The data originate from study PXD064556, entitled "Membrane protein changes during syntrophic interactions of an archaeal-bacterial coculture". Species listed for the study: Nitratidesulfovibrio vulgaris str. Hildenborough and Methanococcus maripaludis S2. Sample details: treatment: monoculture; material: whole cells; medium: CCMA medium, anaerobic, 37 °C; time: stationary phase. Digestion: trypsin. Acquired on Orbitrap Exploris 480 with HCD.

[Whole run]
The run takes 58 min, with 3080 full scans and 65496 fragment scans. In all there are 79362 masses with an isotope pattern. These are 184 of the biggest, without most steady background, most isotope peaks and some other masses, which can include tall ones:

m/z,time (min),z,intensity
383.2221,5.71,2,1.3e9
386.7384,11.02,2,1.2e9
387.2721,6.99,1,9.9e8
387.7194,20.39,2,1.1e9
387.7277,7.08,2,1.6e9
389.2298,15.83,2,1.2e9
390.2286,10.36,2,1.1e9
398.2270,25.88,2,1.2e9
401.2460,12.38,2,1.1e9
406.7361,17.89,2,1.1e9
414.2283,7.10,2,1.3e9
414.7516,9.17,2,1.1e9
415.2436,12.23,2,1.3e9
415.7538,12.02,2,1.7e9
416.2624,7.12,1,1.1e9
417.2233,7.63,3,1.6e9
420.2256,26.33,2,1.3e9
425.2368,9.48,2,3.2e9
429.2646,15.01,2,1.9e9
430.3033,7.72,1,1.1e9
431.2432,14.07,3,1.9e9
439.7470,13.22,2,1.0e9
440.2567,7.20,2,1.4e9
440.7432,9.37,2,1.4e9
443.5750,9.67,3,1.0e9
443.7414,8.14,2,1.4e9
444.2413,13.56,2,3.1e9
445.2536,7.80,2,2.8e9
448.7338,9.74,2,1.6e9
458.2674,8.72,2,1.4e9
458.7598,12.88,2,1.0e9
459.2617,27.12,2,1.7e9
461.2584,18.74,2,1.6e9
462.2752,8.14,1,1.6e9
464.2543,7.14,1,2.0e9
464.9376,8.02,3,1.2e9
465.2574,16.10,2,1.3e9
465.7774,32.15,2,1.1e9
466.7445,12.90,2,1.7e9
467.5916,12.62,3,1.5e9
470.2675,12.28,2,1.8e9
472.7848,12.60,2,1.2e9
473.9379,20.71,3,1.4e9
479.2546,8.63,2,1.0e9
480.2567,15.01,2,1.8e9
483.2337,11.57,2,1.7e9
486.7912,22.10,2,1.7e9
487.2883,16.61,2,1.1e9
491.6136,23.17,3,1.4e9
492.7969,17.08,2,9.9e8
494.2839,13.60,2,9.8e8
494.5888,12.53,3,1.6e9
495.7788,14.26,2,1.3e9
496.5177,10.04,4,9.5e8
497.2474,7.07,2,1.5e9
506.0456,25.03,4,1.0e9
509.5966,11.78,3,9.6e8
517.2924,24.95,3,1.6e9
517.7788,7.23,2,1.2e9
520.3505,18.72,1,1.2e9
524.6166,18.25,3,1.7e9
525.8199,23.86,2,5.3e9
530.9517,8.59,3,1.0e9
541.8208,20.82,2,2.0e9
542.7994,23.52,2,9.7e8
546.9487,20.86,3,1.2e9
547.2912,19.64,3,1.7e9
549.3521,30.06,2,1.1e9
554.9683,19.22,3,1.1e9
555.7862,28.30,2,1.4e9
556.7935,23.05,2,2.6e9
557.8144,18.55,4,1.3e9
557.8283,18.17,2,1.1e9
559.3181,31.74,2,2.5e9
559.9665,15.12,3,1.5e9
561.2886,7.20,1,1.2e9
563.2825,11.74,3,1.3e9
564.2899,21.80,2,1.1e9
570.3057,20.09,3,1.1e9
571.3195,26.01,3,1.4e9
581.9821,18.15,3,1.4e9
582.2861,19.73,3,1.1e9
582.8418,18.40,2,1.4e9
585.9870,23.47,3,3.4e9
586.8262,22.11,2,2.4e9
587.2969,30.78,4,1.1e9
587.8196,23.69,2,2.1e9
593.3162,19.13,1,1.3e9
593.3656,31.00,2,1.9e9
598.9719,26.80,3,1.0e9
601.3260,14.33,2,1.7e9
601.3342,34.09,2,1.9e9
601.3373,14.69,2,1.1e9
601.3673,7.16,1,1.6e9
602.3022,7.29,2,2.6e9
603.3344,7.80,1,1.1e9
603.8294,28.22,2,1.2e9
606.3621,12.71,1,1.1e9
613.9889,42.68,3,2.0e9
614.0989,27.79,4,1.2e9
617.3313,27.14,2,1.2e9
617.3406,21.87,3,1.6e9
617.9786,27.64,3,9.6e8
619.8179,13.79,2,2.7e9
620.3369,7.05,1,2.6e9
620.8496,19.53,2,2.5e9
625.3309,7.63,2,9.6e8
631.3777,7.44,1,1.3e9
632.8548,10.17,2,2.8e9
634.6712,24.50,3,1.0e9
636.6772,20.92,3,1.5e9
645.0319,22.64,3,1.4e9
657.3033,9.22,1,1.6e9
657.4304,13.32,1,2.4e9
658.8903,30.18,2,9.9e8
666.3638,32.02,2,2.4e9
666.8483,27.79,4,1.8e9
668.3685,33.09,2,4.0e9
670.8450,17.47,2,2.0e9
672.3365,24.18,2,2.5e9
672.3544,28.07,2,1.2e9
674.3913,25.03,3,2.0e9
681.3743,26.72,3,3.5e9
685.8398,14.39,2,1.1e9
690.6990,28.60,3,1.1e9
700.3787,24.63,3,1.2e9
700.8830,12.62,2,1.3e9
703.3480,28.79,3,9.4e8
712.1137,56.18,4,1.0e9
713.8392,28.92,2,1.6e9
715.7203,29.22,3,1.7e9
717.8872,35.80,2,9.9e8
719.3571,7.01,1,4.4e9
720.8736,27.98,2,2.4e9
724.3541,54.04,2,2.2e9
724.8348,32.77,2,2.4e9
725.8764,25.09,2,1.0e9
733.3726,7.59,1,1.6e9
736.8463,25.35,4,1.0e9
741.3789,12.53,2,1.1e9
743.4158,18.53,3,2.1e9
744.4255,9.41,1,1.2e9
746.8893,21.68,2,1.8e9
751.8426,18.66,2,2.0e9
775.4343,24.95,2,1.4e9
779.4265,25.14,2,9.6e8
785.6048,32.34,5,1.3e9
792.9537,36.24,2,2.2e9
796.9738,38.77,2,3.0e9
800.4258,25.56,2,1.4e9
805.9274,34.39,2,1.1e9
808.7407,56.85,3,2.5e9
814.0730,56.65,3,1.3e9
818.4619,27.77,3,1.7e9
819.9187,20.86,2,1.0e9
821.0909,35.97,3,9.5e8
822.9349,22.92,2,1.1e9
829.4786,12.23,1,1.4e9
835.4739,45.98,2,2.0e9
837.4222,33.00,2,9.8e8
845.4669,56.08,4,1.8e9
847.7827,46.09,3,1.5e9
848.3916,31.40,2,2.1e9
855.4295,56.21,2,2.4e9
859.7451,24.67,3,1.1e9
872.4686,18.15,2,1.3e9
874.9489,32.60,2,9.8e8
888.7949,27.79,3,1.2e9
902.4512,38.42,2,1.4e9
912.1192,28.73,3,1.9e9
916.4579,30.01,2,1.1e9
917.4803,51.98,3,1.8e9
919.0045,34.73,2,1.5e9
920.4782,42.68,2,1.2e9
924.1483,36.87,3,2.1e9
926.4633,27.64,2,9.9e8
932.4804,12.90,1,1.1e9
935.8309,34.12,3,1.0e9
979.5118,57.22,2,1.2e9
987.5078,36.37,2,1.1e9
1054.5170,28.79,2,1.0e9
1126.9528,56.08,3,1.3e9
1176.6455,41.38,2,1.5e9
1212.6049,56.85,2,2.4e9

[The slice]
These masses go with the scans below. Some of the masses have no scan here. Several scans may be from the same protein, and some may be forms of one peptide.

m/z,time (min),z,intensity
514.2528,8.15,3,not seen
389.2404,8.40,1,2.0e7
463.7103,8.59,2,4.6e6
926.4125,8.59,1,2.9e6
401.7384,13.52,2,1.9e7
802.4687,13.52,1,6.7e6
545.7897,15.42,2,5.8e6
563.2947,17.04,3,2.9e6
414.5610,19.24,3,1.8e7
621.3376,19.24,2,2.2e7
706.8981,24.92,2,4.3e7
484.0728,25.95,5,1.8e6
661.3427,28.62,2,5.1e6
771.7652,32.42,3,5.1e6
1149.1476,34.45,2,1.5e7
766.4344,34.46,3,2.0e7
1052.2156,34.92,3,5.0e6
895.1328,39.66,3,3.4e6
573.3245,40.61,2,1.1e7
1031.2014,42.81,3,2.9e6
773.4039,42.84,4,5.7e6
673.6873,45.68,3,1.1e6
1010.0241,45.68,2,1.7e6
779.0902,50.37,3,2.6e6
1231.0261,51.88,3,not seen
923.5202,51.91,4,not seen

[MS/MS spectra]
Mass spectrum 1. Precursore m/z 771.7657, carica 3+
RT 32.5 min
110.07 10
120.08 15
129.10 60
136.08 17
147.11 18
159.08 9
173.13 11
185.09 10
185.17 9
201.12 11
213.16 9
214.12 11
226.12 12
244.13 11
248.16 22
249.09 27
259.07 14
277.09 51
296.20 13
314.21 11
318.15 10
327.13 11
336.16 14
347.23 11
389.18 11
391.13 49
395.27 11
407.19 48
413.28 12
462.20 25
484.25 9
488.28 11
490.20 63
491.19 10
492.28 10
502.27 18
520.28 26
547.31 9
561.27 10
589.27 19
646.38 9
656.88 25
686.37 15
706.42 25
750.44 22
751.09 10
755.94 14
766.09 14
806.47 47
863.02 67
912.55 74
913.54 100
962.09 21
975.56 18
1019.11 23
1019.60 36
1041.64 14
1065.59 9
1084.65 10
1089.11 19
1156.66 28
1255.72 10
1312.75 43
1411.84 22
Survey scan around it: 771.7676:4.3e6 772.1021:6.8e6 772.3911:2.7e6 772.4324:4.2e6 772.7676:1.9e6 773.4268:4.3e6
Peptide: M(ox)ENVVITVVGVDKPGIVAEVTK
Posterior probability: 99%
From: UPF0237 protein MMP0657 (MMP0657, Q6LZH1)
Fragment annotation: 129.10 is y1-H2O, 147.11 is y1, 173.13 is int(TV-CO), 185.17 is int(VI-CO), 201.12 is int(TV), 213.16 is int(VI), 214.12 is int(NV), 244.13 is int(DK), 248.16 is y2, 249.09 is a2, 259.07 is b2-H2O, 277.09 is b2, 296.20 is int(VIT-H2O), 314.21 is int(VIT), 327.13 is b3-CH4SO, 347.23 is y3, 391.13 is b3, 413.28 is int(VVIT), 462.20 is a4, 490.20 is b4, 547.31 is y5, 561.27 is a5, 589.27 is b5, 646.38 is y6, 656.88 is y13^2, 706.42 is y14^2, 750.44 is precursor-CH4SO^3, 755.94 is y15^2, 766.09 is precursor-NH3^3, 806.47 is y16^2, 863.02 is y17^2, 912.55 is y18^2, 913.54 is y9, 962.09 is y19^2, 1019.11 is y20^2, 1019.60 is y20^2+i, 1041.64 is y10, 1156.66 is y11, 1255.72 is y12, 1312.75 is y13, 1411.84 is y14

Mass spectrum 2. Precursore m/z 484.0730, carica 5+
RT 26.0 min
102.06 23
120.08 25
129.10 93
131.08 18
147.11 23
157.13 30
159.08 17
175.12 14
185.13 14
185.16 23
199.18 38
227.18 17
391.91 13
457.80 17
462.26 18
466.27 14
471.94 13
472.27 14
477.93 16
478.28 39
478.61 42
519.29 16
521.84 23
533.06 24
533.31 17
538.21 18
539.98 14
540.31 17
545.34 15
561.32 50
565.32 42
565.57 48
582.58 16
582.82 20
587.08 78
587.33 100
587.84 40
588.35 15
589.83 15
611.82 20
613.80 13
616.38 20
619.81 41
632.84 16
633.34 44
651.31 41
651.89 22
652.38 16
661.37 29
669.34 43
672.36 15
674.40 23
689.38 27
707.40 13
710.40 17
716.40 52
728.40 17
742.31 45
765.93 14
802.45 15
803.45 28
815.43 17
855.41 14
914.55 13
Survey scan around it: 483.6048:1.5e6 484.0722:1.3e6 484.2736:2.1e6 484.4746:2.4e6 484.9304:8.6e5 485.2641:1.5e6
Peptide: no confident match

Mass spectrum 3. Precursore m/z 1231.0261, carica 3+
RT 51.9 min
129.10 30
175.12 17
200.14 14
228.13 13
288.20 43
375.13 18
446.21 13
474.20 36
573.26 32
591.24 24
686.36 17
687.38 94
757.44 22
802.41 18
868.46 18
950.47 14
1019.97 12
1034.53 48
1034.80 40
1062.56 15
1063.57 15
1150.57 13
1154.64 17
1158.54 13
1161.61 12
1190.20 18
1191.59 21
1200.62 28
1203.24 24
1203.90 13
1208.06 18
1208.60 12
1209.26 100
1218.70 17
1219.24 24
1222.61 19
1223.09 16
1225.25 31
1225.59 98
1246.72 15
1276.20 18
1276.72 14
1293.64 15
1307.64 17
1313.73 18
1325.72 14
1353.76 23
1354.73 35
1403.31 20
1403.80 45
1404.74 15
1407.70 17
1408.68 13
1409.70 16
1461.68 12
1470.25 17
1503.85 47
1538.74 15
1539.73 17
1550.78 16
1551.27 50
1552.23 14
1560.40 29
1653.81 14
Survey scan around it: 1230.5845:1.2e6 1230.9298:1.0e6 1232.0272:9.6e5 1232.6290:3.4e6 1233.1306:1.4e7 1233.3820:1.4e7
Peptide: MENVVITVVGVDKPGIVAEVTKVLAQNSANIVDIR
Posterior probability: 90%
From: UPF0237 protein MMP0657 (MMP0657, Q6LZH1)
Fragment annotation: 175.12 is y1, 288.20 is y2, 375.13 is b3, 446.21 is a4, 474.20 is b4, 686.36 is b6, 868.46 is b8-H2O, 1200.62 is y11, 1313.73 is y12, 1353.76 is y26^2, 1403.31 is y27^2, 1403.80 is y27^2+i

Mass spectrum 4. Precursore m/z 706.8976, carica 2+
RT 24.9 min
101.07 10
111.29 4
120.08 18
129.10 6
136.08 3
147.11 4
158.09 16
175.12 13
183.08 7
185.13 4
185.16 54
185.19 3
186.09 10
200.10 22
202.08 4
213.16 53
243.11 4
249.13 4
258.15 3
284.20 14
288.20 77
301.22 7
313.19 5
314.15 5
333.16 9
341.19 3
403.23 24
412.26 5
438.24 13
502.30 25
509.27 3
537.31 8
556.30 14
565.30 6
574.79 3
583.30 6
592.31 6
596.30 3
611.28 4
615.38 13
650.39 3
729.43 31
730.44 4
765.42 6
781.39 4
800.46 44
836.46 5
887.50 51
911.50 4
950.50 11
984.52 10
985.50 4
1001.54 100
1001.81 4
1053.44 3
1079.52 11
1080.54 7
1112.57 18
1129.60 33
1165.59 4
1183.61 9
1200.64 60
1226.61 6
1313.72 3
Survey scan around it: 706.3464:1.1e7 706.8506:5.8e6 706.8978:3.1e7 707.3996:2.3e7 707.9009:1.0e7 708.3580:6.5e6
Against scan 3, this peptide measures about 2278.28 Da lighter. The peaks in common include scan 3's y1, y2, y11 and y12.
Peptide: VLAQNSANIVDIR
Posterior probability: 99%
From: UPF0237 protein MMP0657 (MMP0657, Q6LZH1)
Fragment annotation: 101.07 is immonium Q, 158.09 is y1-NH3, 175.12 is y1, 185.16 is a2, 200.10 is int(AQ), 202.08 is int(NS), 213.16 is b2, 243.11 is int(QN), 284.20 is b3, 288.20 is y2, 313.19 is int(LAQ), 314.15 is int(AQN), 403.23 is y3, 412.26 is b4, 502.30 is y4, 509.27 is b5-NH3, 556.30 is y10-H2O^2, 565.30 is y10^2, 592.31 is y11-NH3^2, 596.30 is b6-NH3, 615.38 is y5, 729.43 is y6, 781.39 is b8-NH3, 800.46 is y7, 887.50 is y8, 911.50 is b9, 984.52 is y9-NH3, 1001.54 is y9, 1112.57 is y10-NH3, 1129.60 is y10, 1183.61 is y11-NH3, 1200.64 is y11, 1313.72 is y12
Probable second peptide in the scan: NAFENADIVYQK/2 at m/z 706.35, with 147.11 is y1, 186.09 is b2, 333.16 is b3, 438.24 is y3, 537.31 is y4, 650.39 is y5, 765.42 is y6, 950.50 is y8, 1226.61 is y10

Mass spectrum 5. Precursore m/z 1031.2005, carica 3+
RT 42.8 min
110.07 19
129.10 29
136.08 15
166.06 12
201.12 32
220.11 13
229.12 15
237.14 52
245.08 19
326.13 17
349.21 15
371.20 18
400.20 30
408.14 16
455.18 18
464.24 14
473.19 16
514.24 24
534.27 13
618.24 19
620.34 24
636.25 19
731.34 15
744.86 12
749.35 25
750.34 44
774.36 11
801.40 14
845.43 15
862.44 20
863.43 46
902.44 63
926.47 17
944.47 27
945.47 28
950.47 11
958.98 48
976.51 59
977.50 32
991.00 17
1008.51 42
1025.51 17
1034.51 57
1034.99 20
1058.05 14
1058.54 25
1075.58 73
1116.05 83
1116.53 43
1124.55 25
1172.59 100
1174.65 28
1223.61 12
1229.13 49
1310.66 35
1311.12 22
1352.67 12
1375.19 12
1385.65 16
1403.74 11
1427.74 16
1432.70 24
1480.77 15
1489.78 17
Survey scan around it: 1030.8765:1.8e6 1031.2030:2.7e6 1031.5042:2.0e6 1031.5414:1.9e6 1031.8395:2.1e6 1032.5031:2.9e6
Peptide: VHYNPYGLKTDAELSDLVVLISEYHSK picked at isotope +1
Posterior probability: 99%
From: tRNA (guanine(26)-N(2))-dimethyltransferase (trm1, P0CW65)
Fragment annotation: 110.07 is immonium H, 129.10 is y1-H2O, 136.08 is immonium Y, 201.12 is int(LS), 229.12 is int(DL), 237.14 is b2, 371.20 is y3, 400.20 is b3, 514.24 is b4, 534.27 is y4, 744.86 is b13^2, 750.34 is y6, 774.36 is b6, 801.40 is b14^2, 845.43 is y7-H2O, 863.43 is y7, 902.44 is b16^2, 944.47 is b8, 945.47 is b8+i, 950.47 is b17-NH3^2, 958.98 is b17^2, 976.51 is y8, 1008.51 is b18^2, 1058.05 is b19^2, 1058.54 is y9-NH3, 1075.58 is y9, 1174.65 is y10, 1427.74 is y25^2, 1489.78 is y13

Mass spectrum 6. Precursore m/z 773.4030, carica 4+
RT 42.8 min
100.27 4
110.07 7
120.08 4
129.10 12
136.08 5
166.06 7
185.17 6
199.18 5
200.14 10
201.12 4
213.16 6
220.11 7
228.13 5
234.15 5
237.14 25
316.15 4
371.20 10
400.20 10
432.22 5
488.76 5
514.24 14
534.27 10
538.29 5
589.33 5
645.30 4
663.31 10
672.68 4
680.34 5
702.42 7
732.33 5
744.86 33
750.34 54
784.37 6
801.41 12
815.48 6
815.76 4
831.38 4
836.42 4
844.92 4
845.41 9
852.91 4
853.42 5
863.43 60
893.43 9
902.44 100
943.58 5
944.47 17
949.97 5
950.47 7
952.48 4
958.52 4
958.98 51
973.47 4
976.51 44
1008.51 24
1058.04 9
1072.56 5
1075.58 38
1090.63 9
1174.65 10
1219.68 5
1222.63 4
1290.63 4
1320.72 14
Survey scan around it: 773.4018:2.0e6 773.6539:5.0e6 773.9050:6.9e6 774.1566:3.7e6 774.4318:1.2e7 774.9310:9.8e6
Peptide: VHYNPYGLKTDAELSDLVVLISEYHSK
Posterior probability: 99%
From: tRNA (guanine(26)-N(2))-dimethyltransferase (trm1, P0CW65)
Fragment annotation: 110.07 is immonium H, 129.10 is y1-H2O, 136.08 is immonium Y, 185.17 is int(LV-CO), 201.12 is int(LS), 213.16 is int(LV), 234.15 is y2, 237.14 is b2, 316.15 is int(LSD), 371.20 is y3, 400.20 is b3, 432.22 is y7^2, 488.76 is y8^2, 514.24 is b4, 534.27 is y4, 538.29 is y9^2, 645.30 is y5-H2O, 663.31 is y5, 680.34 is b12^2, 744.86 is b13^2, 750.34 is y6, 801.41 is b14^2, 831.38 is b7, 844.92 is b15^2, 845.41 is y7-H2O, 863.43 is y7, 893.43 is b16-H2O^2, 902.44 is b16^2, 944.47 is b8, 949.97 is b17-H2O^2, 950.47 is b17-NH3^2, 958.98 is b17^2, 976.51 is y8, 1008.51 is b18^2, 1058.04 is b19^2, 1072.56 is b9, 1075.58 is y9, 1174.65 is y10

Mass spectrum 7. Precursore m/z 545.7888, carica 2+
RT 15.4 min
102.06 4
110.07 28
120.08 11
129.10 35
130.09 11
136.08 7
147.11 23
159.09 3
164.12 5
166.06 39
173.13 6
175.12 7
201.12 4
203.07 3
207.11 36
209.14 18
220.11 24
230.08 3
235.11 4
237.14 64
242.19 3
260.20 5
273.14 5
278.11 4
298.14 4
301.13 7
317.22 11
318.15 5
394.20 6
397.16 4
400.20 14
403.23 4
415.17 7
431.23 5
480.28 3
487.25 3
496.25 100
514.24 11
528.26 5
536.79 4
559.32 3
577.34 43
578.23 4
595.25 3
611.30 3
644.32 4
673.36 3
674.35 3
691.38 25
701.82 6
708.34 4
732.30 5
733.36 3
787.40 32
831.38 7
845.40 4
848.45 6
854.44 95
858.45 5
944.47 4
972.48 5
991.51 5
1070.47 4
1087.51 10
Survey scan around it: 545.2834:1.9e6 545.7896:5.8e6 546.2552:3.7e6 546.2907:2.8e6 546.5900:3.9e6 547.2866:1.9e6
Compared with scan 6, the neutral mass is about 2000.02 Da lighter. Recurring here: that scan's b2, b3, b4, b7 and b8.
Peptide: VHYNPYGLK
Posterior probability: 99%
From: tRNA (guanine(26)-N(2))-dimethyltransferase (trm1, P0CW65)
Fragment annotation: 110.07 is immonium H, 129.10 is y1-H2O, 130.09 is y1-NH3, 136.08 is immonium Y, 147.11 is y1, 209.14 is a2, 237.14 is b2, 242.19 is y2-H2O, 260.20 is y2, 273.14 is int(HY-CO), 278.11 is int(YN), 301.13 is int(HY), 317.22 is y3, 318.15 is int(PYG), 400.20 is b3, 415.17 is int(HYN), 431.23 is int(PYGL), 480.28 is y4, 496.25 is y8^2, 514.24 is b4, 536.79 is precursor-H2O^2, 577.34 is y5, 611.30 is b5, 674.35 is y6-NH3, 691.38 is y6, 831.38 is b7, 854.44 is y7, 944.47 is b8, 991.51 is y8

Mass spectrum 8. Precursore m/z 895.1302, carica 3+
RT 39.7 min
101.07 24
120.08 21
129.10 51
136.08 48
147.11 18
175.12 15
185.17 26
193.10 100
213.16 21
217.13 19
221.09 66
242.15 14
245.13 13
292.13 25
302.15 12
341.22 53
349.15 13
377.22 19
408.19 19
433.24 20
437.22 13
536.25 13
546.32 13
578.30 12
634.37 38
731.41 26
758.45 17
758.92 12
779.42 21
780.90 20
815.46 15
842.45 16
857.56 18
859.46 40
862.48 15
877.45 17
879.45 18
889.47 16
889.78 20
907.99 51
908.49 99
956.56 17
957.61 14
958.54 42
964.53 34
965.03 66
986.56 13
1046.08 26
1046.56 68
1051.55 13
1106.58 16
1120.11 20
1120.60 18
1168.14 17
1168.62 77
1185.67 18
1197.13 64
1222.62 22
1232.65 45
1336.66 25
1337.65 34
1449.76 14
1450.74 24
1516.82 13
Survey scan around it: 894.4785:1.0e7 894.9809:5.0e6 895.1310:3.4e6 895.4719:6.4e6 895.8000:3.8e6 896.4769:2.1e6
Peptide: GYAGPFYLGEISDKNIVQNALNTAK
Posterior probability: 99%
From: tRNA (guanine(26)-N(2))-dimethyltransferase (trm1, P0CW65)
Fragment annotation: 101.07 is immonium Q, 120.08 is immonium F, 129.10 is y1-H2O, 136.08 is immonium Y, 147.11 is y1, 193.10 is a2, 221.09 is b2, 292.13 is b3, 302.15 is int(GPF), 349.15 is b4, 408.19 is int(PFY), 433.24 is y4, 546.32 is y5, 578.30 is int(PFYLG), 731.41 is y7, 842.45 is y8-NH3, 859.46 is y8, 907.99 is y17^2, 908.49 is y17^2+i, 958.54 is y9, 964.53 is y18^2, 965.03 is y18^2+i, 1185.67 is y11
Probable second peptide in the scan: VIQINGNFDEALVMVK/2 at m/z 895.48, with 213.16 is b2, 341.22 is b3, 377.22 is y3, 1051.55 is y9, 1222.62 is y11, 1336.66 is y12

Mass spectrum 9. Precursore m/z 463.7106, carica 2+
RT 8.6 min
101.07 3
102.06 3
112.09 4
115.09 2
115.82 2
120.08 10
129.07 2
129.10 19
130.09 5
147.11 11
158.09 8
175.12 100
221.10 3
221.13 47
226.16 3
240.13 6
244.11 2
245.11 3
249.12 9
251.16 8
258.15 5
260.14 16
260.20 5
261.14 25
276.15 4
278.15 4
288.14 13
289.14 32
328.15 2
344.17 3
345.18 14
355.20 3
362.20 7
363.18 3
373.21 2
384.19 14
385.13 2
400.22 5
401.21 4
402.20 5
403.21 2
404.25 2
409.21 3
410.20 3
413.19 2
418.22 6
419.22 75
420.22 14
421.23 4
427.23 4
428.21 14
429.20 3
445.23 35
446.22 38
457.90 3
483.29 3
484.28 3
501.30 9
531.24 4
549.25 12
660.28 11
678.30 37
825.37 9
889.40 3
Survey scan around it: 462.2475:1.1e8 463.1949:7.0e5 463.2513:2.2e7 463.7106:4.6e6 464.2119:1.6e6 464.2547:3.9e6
Peptide: TFEEGSEK
Posterior probability: 99%
From: tRNA (guanine(26)-N(2))-dimethyltransferase (trm1, P0CW65)
Fragment annotation: 102.06 is immonium E, 120.08 is immonium F, 129.10 is y1-H2O, 130.09 is y1-NH3, 147.11 is y1, 221.13 is a2, 249.12 is b2, 258.15 is y2-H2O, 276.15 is y2, 345.18 is y3-H2O, 363.18 is y3, 402.20 is y4-H2O, 413.19 is y7^2, 420.22 is y4, 531.24 is y5-H2O, 549.25 is y5, 660.28 is y6-H2O, 678.30 is y6, 825.37 is y7

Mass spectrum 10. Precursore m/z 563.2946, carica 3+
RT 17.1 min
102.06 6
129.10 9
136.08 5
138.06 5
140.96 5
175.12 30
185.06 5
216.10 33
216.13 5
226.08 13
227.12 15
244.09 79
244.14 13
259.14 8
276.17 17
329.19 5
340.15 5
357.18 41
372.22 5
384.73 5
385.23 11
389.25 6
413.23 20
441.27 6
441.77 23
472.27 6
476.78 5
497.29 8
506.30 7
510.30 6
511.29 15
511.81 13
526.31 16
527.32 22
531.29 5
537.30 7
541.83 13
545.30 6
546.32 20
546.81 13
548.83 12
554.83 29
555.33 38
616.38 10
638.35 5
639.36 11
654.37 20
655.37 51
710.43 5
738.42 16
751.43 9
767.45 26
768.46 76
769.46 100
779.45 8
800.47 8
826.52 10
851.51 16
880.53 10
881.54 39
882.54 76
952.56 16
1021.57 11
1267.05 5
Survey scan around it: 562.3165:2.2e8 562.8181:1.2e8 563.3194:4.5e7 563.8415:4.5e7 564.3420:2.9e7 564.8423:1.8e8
Peptide: none found
Several fragments fit a peptide of similar m/z: SRGPIQVLTR/2 at m/z 563.84, with 175.12 is y1, 244.14 is b2, 276.17 is y2, 389.25 is y3, 616.38 is y5, 639.36 is b6, 738.42 is b7, 826.52 is y7, 851.51 is b8, 952.56 is b9

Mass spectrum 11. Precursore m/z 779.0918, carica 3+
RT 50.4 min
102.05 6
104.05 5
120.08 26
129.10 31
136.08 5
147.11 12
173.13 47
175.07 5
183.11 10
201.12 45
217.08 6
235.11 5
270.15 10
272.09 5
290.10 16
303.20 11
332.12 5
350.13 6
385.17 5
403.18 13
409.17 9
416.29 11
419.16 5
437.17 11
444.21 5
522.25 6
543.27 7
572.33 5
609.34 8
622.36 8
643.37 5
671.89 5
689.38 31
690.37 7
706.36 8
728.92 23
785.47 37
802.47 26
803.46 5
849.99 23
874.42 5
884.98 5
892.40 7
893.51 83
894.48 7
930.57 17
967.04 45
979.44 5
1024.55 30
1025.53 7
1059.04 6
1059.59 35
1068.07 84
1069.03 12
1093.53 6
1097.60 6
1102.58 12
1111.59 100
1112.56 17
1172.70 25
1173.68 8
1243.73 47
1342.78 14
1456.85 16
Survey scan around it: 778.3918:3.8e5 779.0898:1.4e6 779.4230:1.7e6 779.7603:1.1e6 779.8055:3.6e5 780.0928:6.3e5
Peptide: ISSDFSELNVALEKLGSEIGVK
Posterior probability: 99%
From: UPF0237 protein MMP0657 (MMP0657, Q6LZH1)
Fragment annotation: 102.05 is immonium E, 120.08 is immonium F, 129.10 is y1-H2O, 147.11 is y1, 173.13 is a2, 175.07 is int(SS), 183.11 is b2-H2O, 201.12 is b2, 217.08 is int(SE), 235.11 is int(FS), 270.15 is b3-H2O, 272.09 is int(SSD-H2O), 290.10 is int(SSD), 303.20 is y3, 385.17 is b4-H2O, 403.18 is b4, 416.29 is y4, 437.17 is int(SSDF), 444.21 is int(SELN), 622.36 is y12^2, 671.89 is y13^2, 689.38 is y7, 728.92 is y14^2, 785.47 is y15^2, 802.47 is y8, 849.99 is y16^2, 884.98 is y17-NH3^2, 893.51 is y17^2, 930.57 is y9, 967.04 is y18^2, 1024.55 is y19^2, 1059.04 is y20-H2O^2, 1059.59 is y10, 1068.07 is y20^2, 1102.58 is y21-H2O^2, 1111.59 is y21^2, 1172.70 is y11, 1243.73 is y12, 1342.78 is y13, 1456.85 is y14

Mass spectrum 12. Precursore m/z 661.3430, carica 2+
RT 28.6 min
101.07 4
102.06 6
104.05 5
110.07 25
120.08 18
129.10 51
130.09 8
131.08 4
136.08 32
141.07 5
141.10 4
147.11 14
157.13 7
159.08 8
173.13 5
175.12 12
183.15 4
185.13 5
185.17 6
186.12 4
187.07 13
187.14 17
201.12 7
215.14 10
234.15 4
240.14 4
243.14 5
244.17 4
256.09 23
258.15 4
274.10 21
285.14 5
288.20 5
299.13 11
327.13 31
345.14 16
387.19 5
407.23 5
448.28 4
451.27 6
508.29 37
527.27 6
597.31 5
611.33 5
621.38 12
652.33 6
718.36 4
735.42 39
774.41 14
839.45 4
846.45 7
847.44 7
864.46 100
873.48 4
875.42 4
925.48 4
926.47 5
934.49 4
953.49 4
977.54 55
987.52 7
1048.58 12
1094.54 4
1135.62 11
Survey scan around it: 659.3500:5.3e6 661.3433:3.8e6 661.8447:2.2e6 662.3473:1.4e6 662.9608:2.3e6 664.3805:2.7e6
Peptide: ADSAIENLGYIR
Posterior probability: 50%
Alternatives: ADSAIENIGYIR - 50%
The sequence fits with Ile and with Leu.
From: tRNA (guanine(26)-N(2))-dimethyltransferase (trm1, P0CW65)
Fragment annotation for the first candidate: 102.06 is immonium E, 136.08 is immonium Y, 157.13 is int(AI-CO), 159.08 is a2, 175.12 is y1, 185.13 is int(AI), 187.07 is b2, 215.14 is int(IE-CO), 243.14 is int(IE), 256.09 is b3-H2O, 274.10 is b3, 288.20 is y2, 327.13 is b4-H2O, 345.14 is b4, 387.19 is int(DSAI), 451.27 is y3, 508.29 is y4, 621.38 is y5, 652.33 is precursor-H2O^2, 735.42 is y6, 846.45 is y7-H2O, 864.46 is y7, 977.54 is y8, 1048.58 is y9, 1135.62 is y10

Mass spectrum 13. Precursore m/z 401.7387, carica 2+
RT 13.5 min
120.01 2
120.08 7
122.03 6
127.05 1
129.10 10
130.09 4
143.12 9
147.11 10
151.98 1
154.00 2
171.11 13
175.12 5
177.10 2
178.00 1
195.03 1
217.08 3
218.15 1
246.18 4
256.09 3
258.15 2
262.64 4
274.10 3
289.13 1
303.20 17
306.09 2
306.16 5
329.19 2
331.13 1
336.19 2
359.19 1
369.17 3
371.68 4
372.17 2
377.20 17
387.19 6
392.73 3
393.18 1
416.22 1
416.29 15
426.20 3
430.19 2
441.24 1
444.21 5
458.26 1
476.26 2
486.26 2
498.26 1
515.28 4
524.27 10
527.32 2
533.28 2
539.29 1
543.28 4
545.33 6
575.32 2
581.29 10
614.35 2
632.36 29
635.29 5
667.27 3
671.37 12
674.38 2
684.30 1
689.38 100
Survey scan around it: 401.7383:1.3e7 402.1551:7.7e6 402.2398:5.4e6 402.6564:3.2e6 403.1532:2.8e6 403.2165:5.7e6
Against scan 11, this peptide measures about 1532.79 Da lighter. Shared peaks include scan 11's y1, y3, y4 and y7.
Peptide: LGSEIGVK
Posterior probability: 99%
From: UPF0237 protein MMP0657 (MMP0657, Q6LZH1)
Fragment annotation: 129.10 is y1-H2O, 130.09 is y1-NH3, 143.12 is a2, 147.11 is y1, 171.11 is b2, 217.08 is int(SE), 246.18 is y2, 256.09 is int(GSE-H2O), 258.15 is b3, 274.10 is int(GSE), 303.20 is y3, 336.19 is y7-H2O^2, 359.19 is a4, 369.17 is b4-H2O, 387.19 is b4, 392.73 is precursor-H2O^2, 416.29 is y4, 527.32 is y5-H2O, 539.29 is b6-H2O, 545.33 is y5, 614.35 is y6-H2O, 632.36 is y6, 671.37 is y7-H2O, 689.38 is y7

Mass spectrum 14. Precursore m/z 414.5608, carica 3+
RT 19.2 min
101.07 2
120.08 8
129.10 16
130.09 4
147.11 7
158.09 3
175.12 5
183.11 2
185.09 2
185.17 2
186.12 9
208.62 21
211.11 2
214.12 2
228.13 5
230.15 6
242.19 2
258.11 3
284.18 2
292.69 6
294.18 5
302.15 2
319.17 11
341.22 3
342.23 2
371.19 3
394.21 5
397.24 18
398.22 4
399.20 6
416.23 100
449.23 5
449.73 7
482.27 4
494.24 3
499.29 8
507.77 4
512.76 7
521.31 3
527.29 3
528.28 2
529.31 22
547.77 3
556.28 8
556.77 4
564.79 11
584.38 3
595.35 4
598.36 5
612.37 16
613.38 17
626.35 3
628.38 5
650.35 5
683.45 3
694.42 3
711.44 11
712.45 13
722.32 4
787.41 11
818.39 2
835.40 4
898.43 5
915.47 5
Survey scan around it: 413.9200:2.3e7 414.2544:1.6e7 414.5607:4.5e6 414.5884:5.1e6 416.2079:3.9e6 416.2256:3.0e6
Peptide: INVQHENIFK
Posterior probability: 99%
From: UPF0237 protein MMP0657 (MMP0657, Q6LZH1)
Fragment annotation: 101.07 is immonium Q, 120.08 is immonium F, 129.10 is y1-H2O, 130.09 is y1-NH3, 147.11 is y1, 211.11 is b2-NH3, 228.13 is b2, 294.18 is y2, 394.21 is y6^2, 449.23 is y7-H2O^2, 449.73 is y7-NH3^2, 494.24 is int(VQHE), 507.77 is y8^2, 521.31 is y4, 556.28 is y9-NH3^2, 564.79 is y9^2, 650.35 is y5, 787.41 is y6, 898.43 is y7-NH3, 915.47 is y7
Probable second peptide in the scan: LKEQIVLPSGR/3 at m/z 413.92, with 175.12 is y1, 242.19 is b2, 319.17 is y3, 416.23 is y4, 499.29 is b4, 529.31 is y5, 612.37 is b5, 628.38 is y6, 711.44 is b6

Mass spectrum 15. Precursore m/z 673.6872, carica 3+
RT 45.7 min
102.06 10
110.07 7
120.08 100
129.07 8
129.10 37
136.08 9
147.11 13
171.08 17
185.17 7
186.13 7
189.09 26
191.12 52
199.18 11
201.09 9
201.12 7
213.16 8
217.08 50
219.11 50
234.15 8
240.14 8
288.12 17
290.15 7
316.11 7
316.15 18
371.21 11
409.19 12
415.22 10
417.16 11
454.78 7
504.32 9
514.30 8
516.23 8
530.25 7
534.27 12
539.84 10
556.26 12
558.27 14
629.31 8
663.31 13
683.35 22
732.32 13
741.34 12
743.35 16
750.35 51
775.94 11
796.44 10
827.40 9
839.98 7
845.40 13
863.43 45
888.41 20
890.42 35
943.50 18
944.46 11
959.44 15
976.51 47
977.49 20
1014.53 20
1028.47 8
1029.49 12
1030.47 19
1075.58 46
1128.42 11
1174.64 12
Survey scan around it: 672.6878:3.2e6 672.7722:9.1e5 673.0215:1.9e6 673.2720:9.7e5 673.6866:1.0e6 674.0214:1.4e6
Relative to scan 6, this peptide measures about 1071.54 Da lighter. Shared peaks include scan 6's y3, y4, y5, y6, y7, y8, y9 and y10.
Peptide: TDAELSDLVVLISEYHSK
Posterior probability: 99%
From: tRNA (guanine(26)-N(2))-dimethyltransferase (trm1, P0CW65)
Fragment annotation: 102.06 is immonium E, 110.07 is immonium H, 129.10 is y1-H2O, 136.08 is immonium Y, 147.11 is y1, 189.09 is a2, 217.08 is b2, 234.15 is y2, 288.12 is b3, 316.15 is int(LSD), 371.21 is y3, 415.22 is int(SDLV), 417.16 is b4, 530.25 is b5, 534.27 is y4, 663.31 is y5, 732.32 is b7, 750.35 is y6, 845.40 is b8, 863.43 is y7, 944.46 is b9, 976.51 is y8, 1075.58 is y9, 1174.64 is y10

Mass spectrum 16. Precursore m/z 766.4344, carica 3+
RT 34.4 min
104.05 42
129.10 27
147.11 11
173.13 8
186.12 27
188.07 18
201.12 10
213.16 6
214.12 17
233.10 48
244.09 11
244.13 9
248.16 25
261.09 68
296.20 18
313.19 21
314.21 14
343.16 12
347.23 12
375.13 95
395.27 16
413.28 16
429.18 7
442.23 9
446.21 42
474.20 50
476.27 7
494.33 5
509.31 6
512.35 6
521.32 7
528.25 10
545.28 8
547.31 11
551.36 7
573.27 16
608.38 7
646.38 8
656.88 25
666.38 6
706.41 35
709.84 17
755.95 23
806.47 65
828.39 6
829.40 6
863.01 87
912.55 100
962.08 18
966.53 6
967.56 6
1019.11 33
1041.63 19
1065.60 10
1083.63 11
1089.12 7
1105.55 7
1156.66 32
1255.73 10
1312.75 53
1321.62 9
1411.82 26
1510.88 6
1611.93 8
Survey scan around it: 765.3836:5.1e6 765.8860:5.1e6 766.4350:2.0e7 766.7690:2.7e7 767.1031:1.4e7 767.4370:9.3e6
Relative to scan 1, the neutral mass is about 15.99 Da lighter. Shared peaks include scan 1's y14, y14^2, y15^2, y16^2, y17^2, y18^2, y19^2 and y20^2. Moved by the same mass: scan 1's b2 to 261.09, b3 to 375.13, b4 to 474.20, b5 to 573.27.
Peptide: MENVVITVVGVDKPGIVAEVTK
Posterior probability: 99%
From: UPF0237 protein MMP0657 (MMP0657, Q6LZH1)
Fragment annotation: 104.05 is immonium M, 129.10 is y1-H2O, 147.11 is y1, 173.13 is int(TV-CO), 186.12 is int(NV-CO), 201.12 is int(TV), 213.16 is int(VI), 214.12 is int(NV), 233.10 is a2, 244.09 is int(EN), 244.13 is int(DK), 248.16 is y2, 261.09 is b2, 296.20 is int(VIT-H2O), 313.19 is int(NVV), 314.21 is int(VIT), 343.16 is int(ENV), 347.23 is y3, 375.13 is b3, 413.28 is int(VVIT), 442.23 is int(ENVV), 446.21 is a4, 474.20 is b4, 476.27 is y4, 521.32 is y10^2, 545.28 is a5, 547.31 is y5, 573.27 is b5, 646.38 is y6, 656.88 is y13^2, 706.41 is y14^2, 755.95 is y15^2, 806.47 is y16^2, 863.01 is y17^2, 912.55 is y18^2, 962.08 is y19^2, 1019.11 is y20^2, 1041.63 is y10, 1083.63 is y21^2, 1156.66 is y11, 1255.73 is y12, 1312.75 is y13, 1411.82 is y14, 1510.88 is y15, 1611.93 is y16

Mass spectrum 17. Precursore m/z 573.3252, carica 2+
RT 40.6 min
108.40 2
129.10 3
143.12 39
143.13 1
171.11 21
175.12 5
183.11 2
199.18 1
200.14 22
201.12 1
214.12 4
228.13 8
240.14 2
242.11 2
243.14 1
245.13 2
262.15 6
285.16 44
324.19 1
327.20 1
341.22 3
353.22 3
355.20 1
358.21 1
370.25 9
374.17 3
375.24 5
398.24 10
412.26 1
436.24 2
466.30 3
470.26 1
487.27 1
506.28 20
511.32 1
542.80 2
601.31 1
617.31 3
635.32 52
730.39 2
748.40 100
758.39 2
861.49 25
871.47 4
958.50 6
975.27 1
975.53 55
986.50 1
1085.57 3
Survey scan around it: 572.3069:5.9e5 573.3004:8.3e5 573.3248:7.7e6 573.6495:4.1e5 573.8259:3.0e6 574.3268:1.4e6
Peptide: AVNILEMISR
Posterior probability: 99%
From: tRNA (guanine(26)-N(2))-dimethyltransferase (trm1, P0CW65)
Fragment annotation: 143.12 is a2, 171.11 is b2, 175.12 is y1, 183.11 is int(IS-H2O), 200.14 is int(NI-CO), 201.12 is int(IS), 214.12 is int(VN), 228.13 is int(NI), 243.14 is int(LE), 245.13 is y2-NH3, 262.15 is y2, 285.16 is b3, 327.20 is int(VNI), 341.22 is int(NIL), 358.21 is y3-NH3, 370.25 is a4, 374.17 is int(LEM), 375.24 is y3, 398.24 is b4, 470.26 is int(NILE), 506.28 is y4, 511.32 is b5, 617.31 is y5-H2O, 635.32 is y5, 730.39 is y6-H2O, 748.40 is y6, 861.49 is y7, 958.50 is y8-NH3, 975.53 is y8

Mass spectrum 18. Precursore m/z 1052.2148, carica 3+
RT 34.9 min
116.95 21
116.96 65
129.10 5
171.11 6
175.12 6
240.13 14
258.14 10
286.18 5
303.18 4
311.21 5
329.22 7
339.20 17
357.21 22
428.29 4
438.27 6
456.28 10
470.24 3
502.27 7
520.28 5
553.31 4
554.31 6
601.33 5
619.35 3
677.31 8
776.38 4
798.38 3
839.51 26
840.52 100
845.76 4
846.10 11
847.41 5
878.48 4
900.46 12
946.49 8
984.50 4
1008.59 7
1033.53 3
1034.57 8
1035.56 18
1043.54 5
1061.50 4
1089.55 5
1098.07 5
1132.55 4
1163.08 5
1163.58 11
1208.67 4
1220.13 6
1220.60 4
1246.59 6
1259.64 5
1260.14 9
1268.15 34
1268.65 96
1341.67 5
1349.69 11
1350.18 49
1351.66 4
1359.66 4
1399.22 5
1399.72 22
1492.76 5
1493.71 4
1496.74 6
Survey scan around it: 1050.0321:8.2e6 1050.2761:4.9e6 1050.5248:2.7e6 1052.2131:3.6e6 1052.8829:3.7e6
Peptide: not identified

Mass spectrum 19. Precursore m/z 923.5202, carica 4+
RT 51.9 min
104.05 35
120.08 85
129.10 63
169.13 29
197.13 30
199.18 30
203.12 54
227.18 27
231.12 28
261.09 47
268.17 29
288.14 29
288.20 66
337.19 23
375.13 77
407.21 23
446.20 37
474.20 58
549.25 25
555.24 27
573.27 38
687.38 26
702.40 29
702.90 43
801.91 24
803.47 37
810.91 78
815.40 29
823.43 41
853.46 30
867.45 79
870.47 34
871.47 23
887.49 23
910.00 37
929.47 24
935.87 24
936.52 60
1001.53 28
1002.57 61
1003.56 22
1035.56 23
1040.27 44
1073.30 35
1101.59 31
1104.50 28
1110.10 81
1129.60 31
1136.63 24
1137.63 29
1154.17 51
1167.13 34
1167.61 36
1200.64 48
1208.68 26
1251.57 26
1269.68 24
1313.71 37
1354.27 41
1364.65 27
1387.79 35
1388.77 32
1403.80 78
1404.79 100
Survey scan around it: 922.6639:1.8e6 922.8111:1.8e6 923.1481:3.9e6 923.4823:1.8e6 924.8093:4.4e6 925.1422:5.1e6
Same neutral mass as scan 3, in a different charge state and at about the same time. Shared peaks include scan 3's b3, b4, y2, y11 and y12.
Peptide: MENVVITVVGVDKPGIVAEVTKVLAQNSANIVDIR
Posterior probability: 90%
From: UPF0237 protein MMP0657 (MMP0657, Q6LZH1)
Fragment annotation: 104.05 is immonium M, 261.09 is b2, 268.17 is int(PGI), 288.20 is y2, 375.13 is b3, 446.20 is a4, 474.20 is b4, 573.27 is b5, 870.47 is y8-NH3, 887.49 is y8, 935.87 is y27^3, 1001.53 is y9, 1002.57 is y29^3, 1040.27 is y30^3, 1073.30 is y31^3, 1129.60 is y10, 1154.17 is y22^2, 1200.64 is y11, 1313.71 is y12

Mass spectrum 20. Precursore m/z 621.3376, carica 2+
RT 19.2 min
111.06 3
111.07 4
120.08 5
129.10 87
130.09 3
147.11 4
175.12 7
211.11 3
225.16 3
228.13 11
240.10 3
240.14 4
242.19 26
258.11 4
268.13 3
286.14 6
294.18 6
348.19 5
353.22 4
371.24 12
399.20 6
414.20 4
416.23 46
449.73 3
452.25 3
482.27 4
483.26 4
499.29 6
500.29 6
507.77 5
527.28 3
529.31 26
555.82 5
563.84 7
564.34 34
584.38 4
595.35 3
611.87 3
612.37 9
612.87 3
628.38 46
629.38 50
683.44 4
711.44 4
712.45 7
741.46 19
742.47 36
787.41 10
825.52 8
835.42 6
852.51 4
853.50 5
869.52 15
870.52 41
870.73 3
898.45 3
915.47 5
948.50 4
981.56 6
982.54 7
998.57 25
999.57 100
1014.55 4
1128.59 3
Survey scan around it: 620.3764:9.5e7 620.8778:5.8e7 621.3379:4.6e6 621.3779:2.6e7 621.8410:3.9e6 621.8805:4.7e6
Same neutral mass as scan 14, in a different charge state and at about the same time. Shared peaks include that scan's b2, y1, y2, y6, y7 and y8^2.
Peptide: INVQHENIFK
Posterior probability: 90%
From: UPF0237 protein MMP0657 (MMP0657, Q6LZH1)
Fragment annotation: 120.08 is immonium F, 129.10 is y1-H2O, 130.09 is y1-NH3, 147.11 is y1, 211.11 is b2-NH3, 228.13 is b2, 294.18 is y2, 449.73 is y7-NH3^2, 507.77 is y8^2, 787.41 is y6, 835.42 is b7, 898.45 is y7-NH3, 915.47 is y7, 948.50 is b8, 1014.55 is y8, 1128.59 is y9
Probable second peptide in the scan: LKEQIVLPSGR/2 at m/z 620.38, with 175.12 is y1, 242.19 is b2, 416.23 is y4, 499.29 is b4, 529.31 is y5, 612.37 is b5, 628.38 is y6, 711.44 is b6, 741.46 is y7, 869.52 is y8, 998.57 is y9

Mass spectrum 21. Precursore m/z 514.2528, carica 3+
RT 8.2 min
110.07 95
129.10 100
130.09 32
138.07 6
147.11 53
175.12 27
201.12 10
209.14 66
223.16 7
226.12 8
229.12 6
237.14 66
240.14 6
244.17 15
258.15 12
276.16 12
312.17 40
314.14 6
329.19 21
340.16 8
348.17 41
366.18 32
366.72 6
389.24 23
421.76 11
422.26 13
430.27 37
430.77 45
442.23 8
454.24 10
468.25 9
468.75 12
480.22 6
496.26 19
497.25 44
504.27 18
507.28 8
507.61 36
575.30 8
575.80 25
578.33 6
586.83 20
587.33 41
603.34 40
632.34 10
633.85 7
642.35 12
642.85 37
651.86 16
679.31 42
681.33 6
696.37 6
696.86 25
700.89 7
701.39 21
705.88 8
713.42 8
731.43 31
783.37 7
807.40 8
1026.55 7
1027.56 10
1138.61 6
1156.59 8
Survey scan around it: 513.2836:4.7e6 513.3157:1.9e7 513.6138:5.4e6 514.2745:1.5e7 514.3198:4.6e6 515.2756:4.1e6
Peptide: unidentified
Several fragments fit a peptide of similar m/z: HVEPTDKKVDLEK/3 at m/z 513.28, with 147.11 is y1, 237.14 is b2, 276.16 is y2, 366.18 is b3, 389.24 is y3, 603.34 is y5, 679.31 is b6, 731.43 is y6, 807.40 is b7

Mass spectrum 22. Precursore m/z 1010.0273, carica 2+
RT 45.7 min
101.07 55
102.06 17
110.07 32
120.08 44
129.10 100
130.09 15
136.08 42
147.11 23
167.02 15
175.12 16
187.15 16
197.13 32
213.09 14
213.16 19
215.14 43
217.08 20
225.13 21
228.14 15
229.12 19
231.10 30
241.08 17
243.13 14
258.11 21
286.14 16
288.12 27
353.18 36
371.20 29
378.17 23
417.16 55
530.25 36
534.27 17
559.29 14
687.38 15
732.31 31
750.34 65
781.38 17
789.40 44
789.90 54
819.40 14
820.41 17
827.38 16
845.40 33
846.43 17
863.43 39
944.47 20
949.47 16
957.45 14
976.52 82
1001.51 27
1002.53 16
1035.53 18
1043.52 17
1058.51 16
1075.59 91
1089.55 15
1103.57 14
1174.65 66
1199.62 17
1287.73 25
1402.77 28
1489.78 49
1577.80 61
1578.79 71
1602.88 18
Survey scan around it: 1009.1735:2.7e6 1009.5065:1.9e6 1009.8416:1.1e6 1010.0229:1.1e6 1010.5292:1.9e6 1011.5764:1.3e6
Same neutral mass as scan 15, in a different charge state and at about the same time. Shared peaks include scan 15's y1, y3, y4, y6, y7, y8, y9 and y10.
Peptide: TDAELSDLVVLISEYHSK
Posterior probability: 99%
From: tRNA (guanine(26)-N(2))-dimethyltransferase (trm1, P0CW65)
Fragment annotation: 102.06 is immonium E, 110.07 is immonium H, 129.10 is y1-H2O, 130.09 is y1-NH3, 136.08 is immonium Y, 147.11 is y1, 213.16 is int(LV), 215.14 is int(EL-CO), 217.08 is b2, 225.13 is int(EL-H2O), 229.12 is int(DL), 243.13 is int(EL), 288.12 is b3, 371.20 is y3, 417.16 is b4, 530.25 is b5, 534.27 is y4, 732.31 is b7, 750.34 is y6, 827.38 is b8-H2O, 845.40 is b8, 863.43 is y7, 944.47 is b9, 976.52 is y8, 1001.51 is precursor-NH3^2, 1043.52 is b10, 1075.59 is y9, 1174.65 is y10, 1287.73 is y11, 1402.77 is y12, 1489.78 is y13, 1602.88 is y14

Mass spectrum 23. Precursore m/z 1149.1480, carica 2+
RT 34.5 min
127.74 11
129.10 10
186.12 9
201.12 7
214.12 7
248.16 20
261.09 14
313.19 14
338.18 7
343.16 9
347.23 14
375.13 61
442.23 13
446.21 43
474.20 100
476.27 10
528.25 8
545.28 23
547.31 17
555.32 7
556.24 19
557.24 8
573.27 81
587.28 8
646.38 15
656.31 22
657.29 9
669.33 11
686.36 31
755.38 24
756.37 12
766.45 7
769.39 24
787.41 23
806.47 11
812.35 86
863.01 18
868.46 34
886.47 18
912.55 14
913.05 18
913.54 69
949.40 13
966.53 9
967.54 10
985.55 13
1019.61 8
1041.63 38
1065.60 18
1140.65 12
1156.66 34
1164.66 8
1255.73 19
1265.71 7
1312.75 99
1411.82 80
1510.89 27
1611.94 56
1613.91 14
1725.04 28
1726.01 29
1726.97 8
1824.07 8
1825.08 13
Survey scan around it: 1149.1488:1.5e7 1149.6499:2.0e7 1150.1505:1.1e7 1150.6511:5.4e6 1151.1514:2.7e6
Same neutral mass as scan 16, at another charge and at about the same time. Shared peaks include scan 16's y12, y13, y14, y15, y16, y16^2, y17^2 and y18^2.
Peptide: MENVVITVVGVDKPGIVAEVTK
Posterior probability: 99%
From: UPF0237 protein MMP0657 (MMP0657, Q6LZH1)
Fragment annotation: 129.10 is y1-H2O, 186.12 is int(NV-CO), 201.12 is int(TV), 214.12 is int(NV), 248.16 is y2, 261.09 is b2, 313.19 is int(NVV), 343.16 is int(ENV), 347.23 is y3, 375.13 is b3, 442.23 is int(ENVV), 446.21 is a4, 474.20 is b4, 476.27 is y4, 545.28 is a5, 547.31 is y5, 556.24 is b5-NH3, 573.27 is b5, 646.38 is y6, 669.33 is b6-NH3, 686.36 is b6, 769.39 is b7-H2O, 787.41 is b7, 806.47 is y16^2, 863.01 is y17^2, 868.46 is b8-H2O, 886.47 is b8, 912.55 is y18^2, 913.05 is y18^2+i, 913.54 is y9, 967.54 is b9-H2O, 985.55 is b9, 1041.63 is y10, 1156.66 is y11, 1255.73 is y12, 1312.75 is y13, 1411.82 is y14, 1510.89 is y15, 1611.94 is y16, 1824.07 is y18, 1825.08 is y18+i

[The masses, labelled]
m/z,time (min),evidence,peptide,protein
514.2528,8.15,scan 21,unknown,-
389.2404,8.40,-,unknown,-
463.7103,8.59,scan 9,TFEEGSEK,trm1
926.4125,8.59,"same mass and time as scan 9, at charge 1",TFEEGSEK,trm1
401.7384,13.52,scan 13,LGSEIGVK,MMP0657
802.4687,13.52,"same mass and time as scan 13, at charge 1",LGSEIGVK,MMP0657
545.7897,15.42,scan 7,VHYNPYGLK,trm1
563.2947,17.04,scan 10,unknown,-
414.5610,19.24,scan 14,INVQHENIFK,MMP0657
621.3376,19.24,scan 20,INVQHENIFK,MMP0657
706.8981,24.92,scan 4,VLAQNSANIVDIR,MMP0657
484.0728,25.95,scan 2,unknown,-
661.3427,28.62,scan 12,ADSAIENLGYIR (I or L uncertain),trm1
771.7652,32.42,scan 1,M(ox)ENVVITVVGVDKPGIVAEVTK,MMP0657
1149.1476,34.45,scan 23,MENVVITVVGVDKPGIVAEVTK,MMP0657
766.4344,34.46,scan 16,MENVVITVVGVDKPGIVAEVTK,MMP0657
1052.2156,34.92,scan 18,unknown,-
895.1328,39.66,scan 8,GYAGPFYLGEISDKNIVQNALNTAK,trm1
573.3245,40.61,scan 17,AVNILEMISR,trm1
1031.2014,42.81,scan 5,VHYNPYGLKTDAELSDLVVLISEYHSK picked at isotope +1,trm1
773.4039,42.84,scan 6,VHYNPYGLKTDAELSDLVVLISEYHSK,trm1
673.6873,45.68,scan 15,TDAELSDLVVLISEYHSK,trm1
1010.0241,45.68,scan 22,TDAELSDLVVLISEYHSK,trm1
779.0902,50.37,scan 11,ISSDFSELNVALEKLGSEIGVK,MMP0657
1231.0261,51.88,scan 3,MENVVITVVGVDKPGIVAEVTKVLAQNSANIVDIR,MMP0657
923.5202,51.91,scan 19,MENVVITVVGVDKPGIVAEVTKVLAQNSANIVDIR,MMP0657

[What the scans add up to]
- Scans 1, 3, 4, 11, 13, 14, 16, 19, 20 and 23: 6 peptides of UPF0237 protein MMP0657 (MMP0657, Q6LZH1). These scans cover residues 1-35 and 54-85 of its 90 residues.
- Scans 5, 6, 7, 8, 9, 12, 15, 17 and 22: 7 peptides of tRNA (guanine(26)-N(2))-dimethyltransferase (trm1, P0CW65). These scans cover residues 232-243, 253-285, 293-302 and 345-371 of its 373 residues.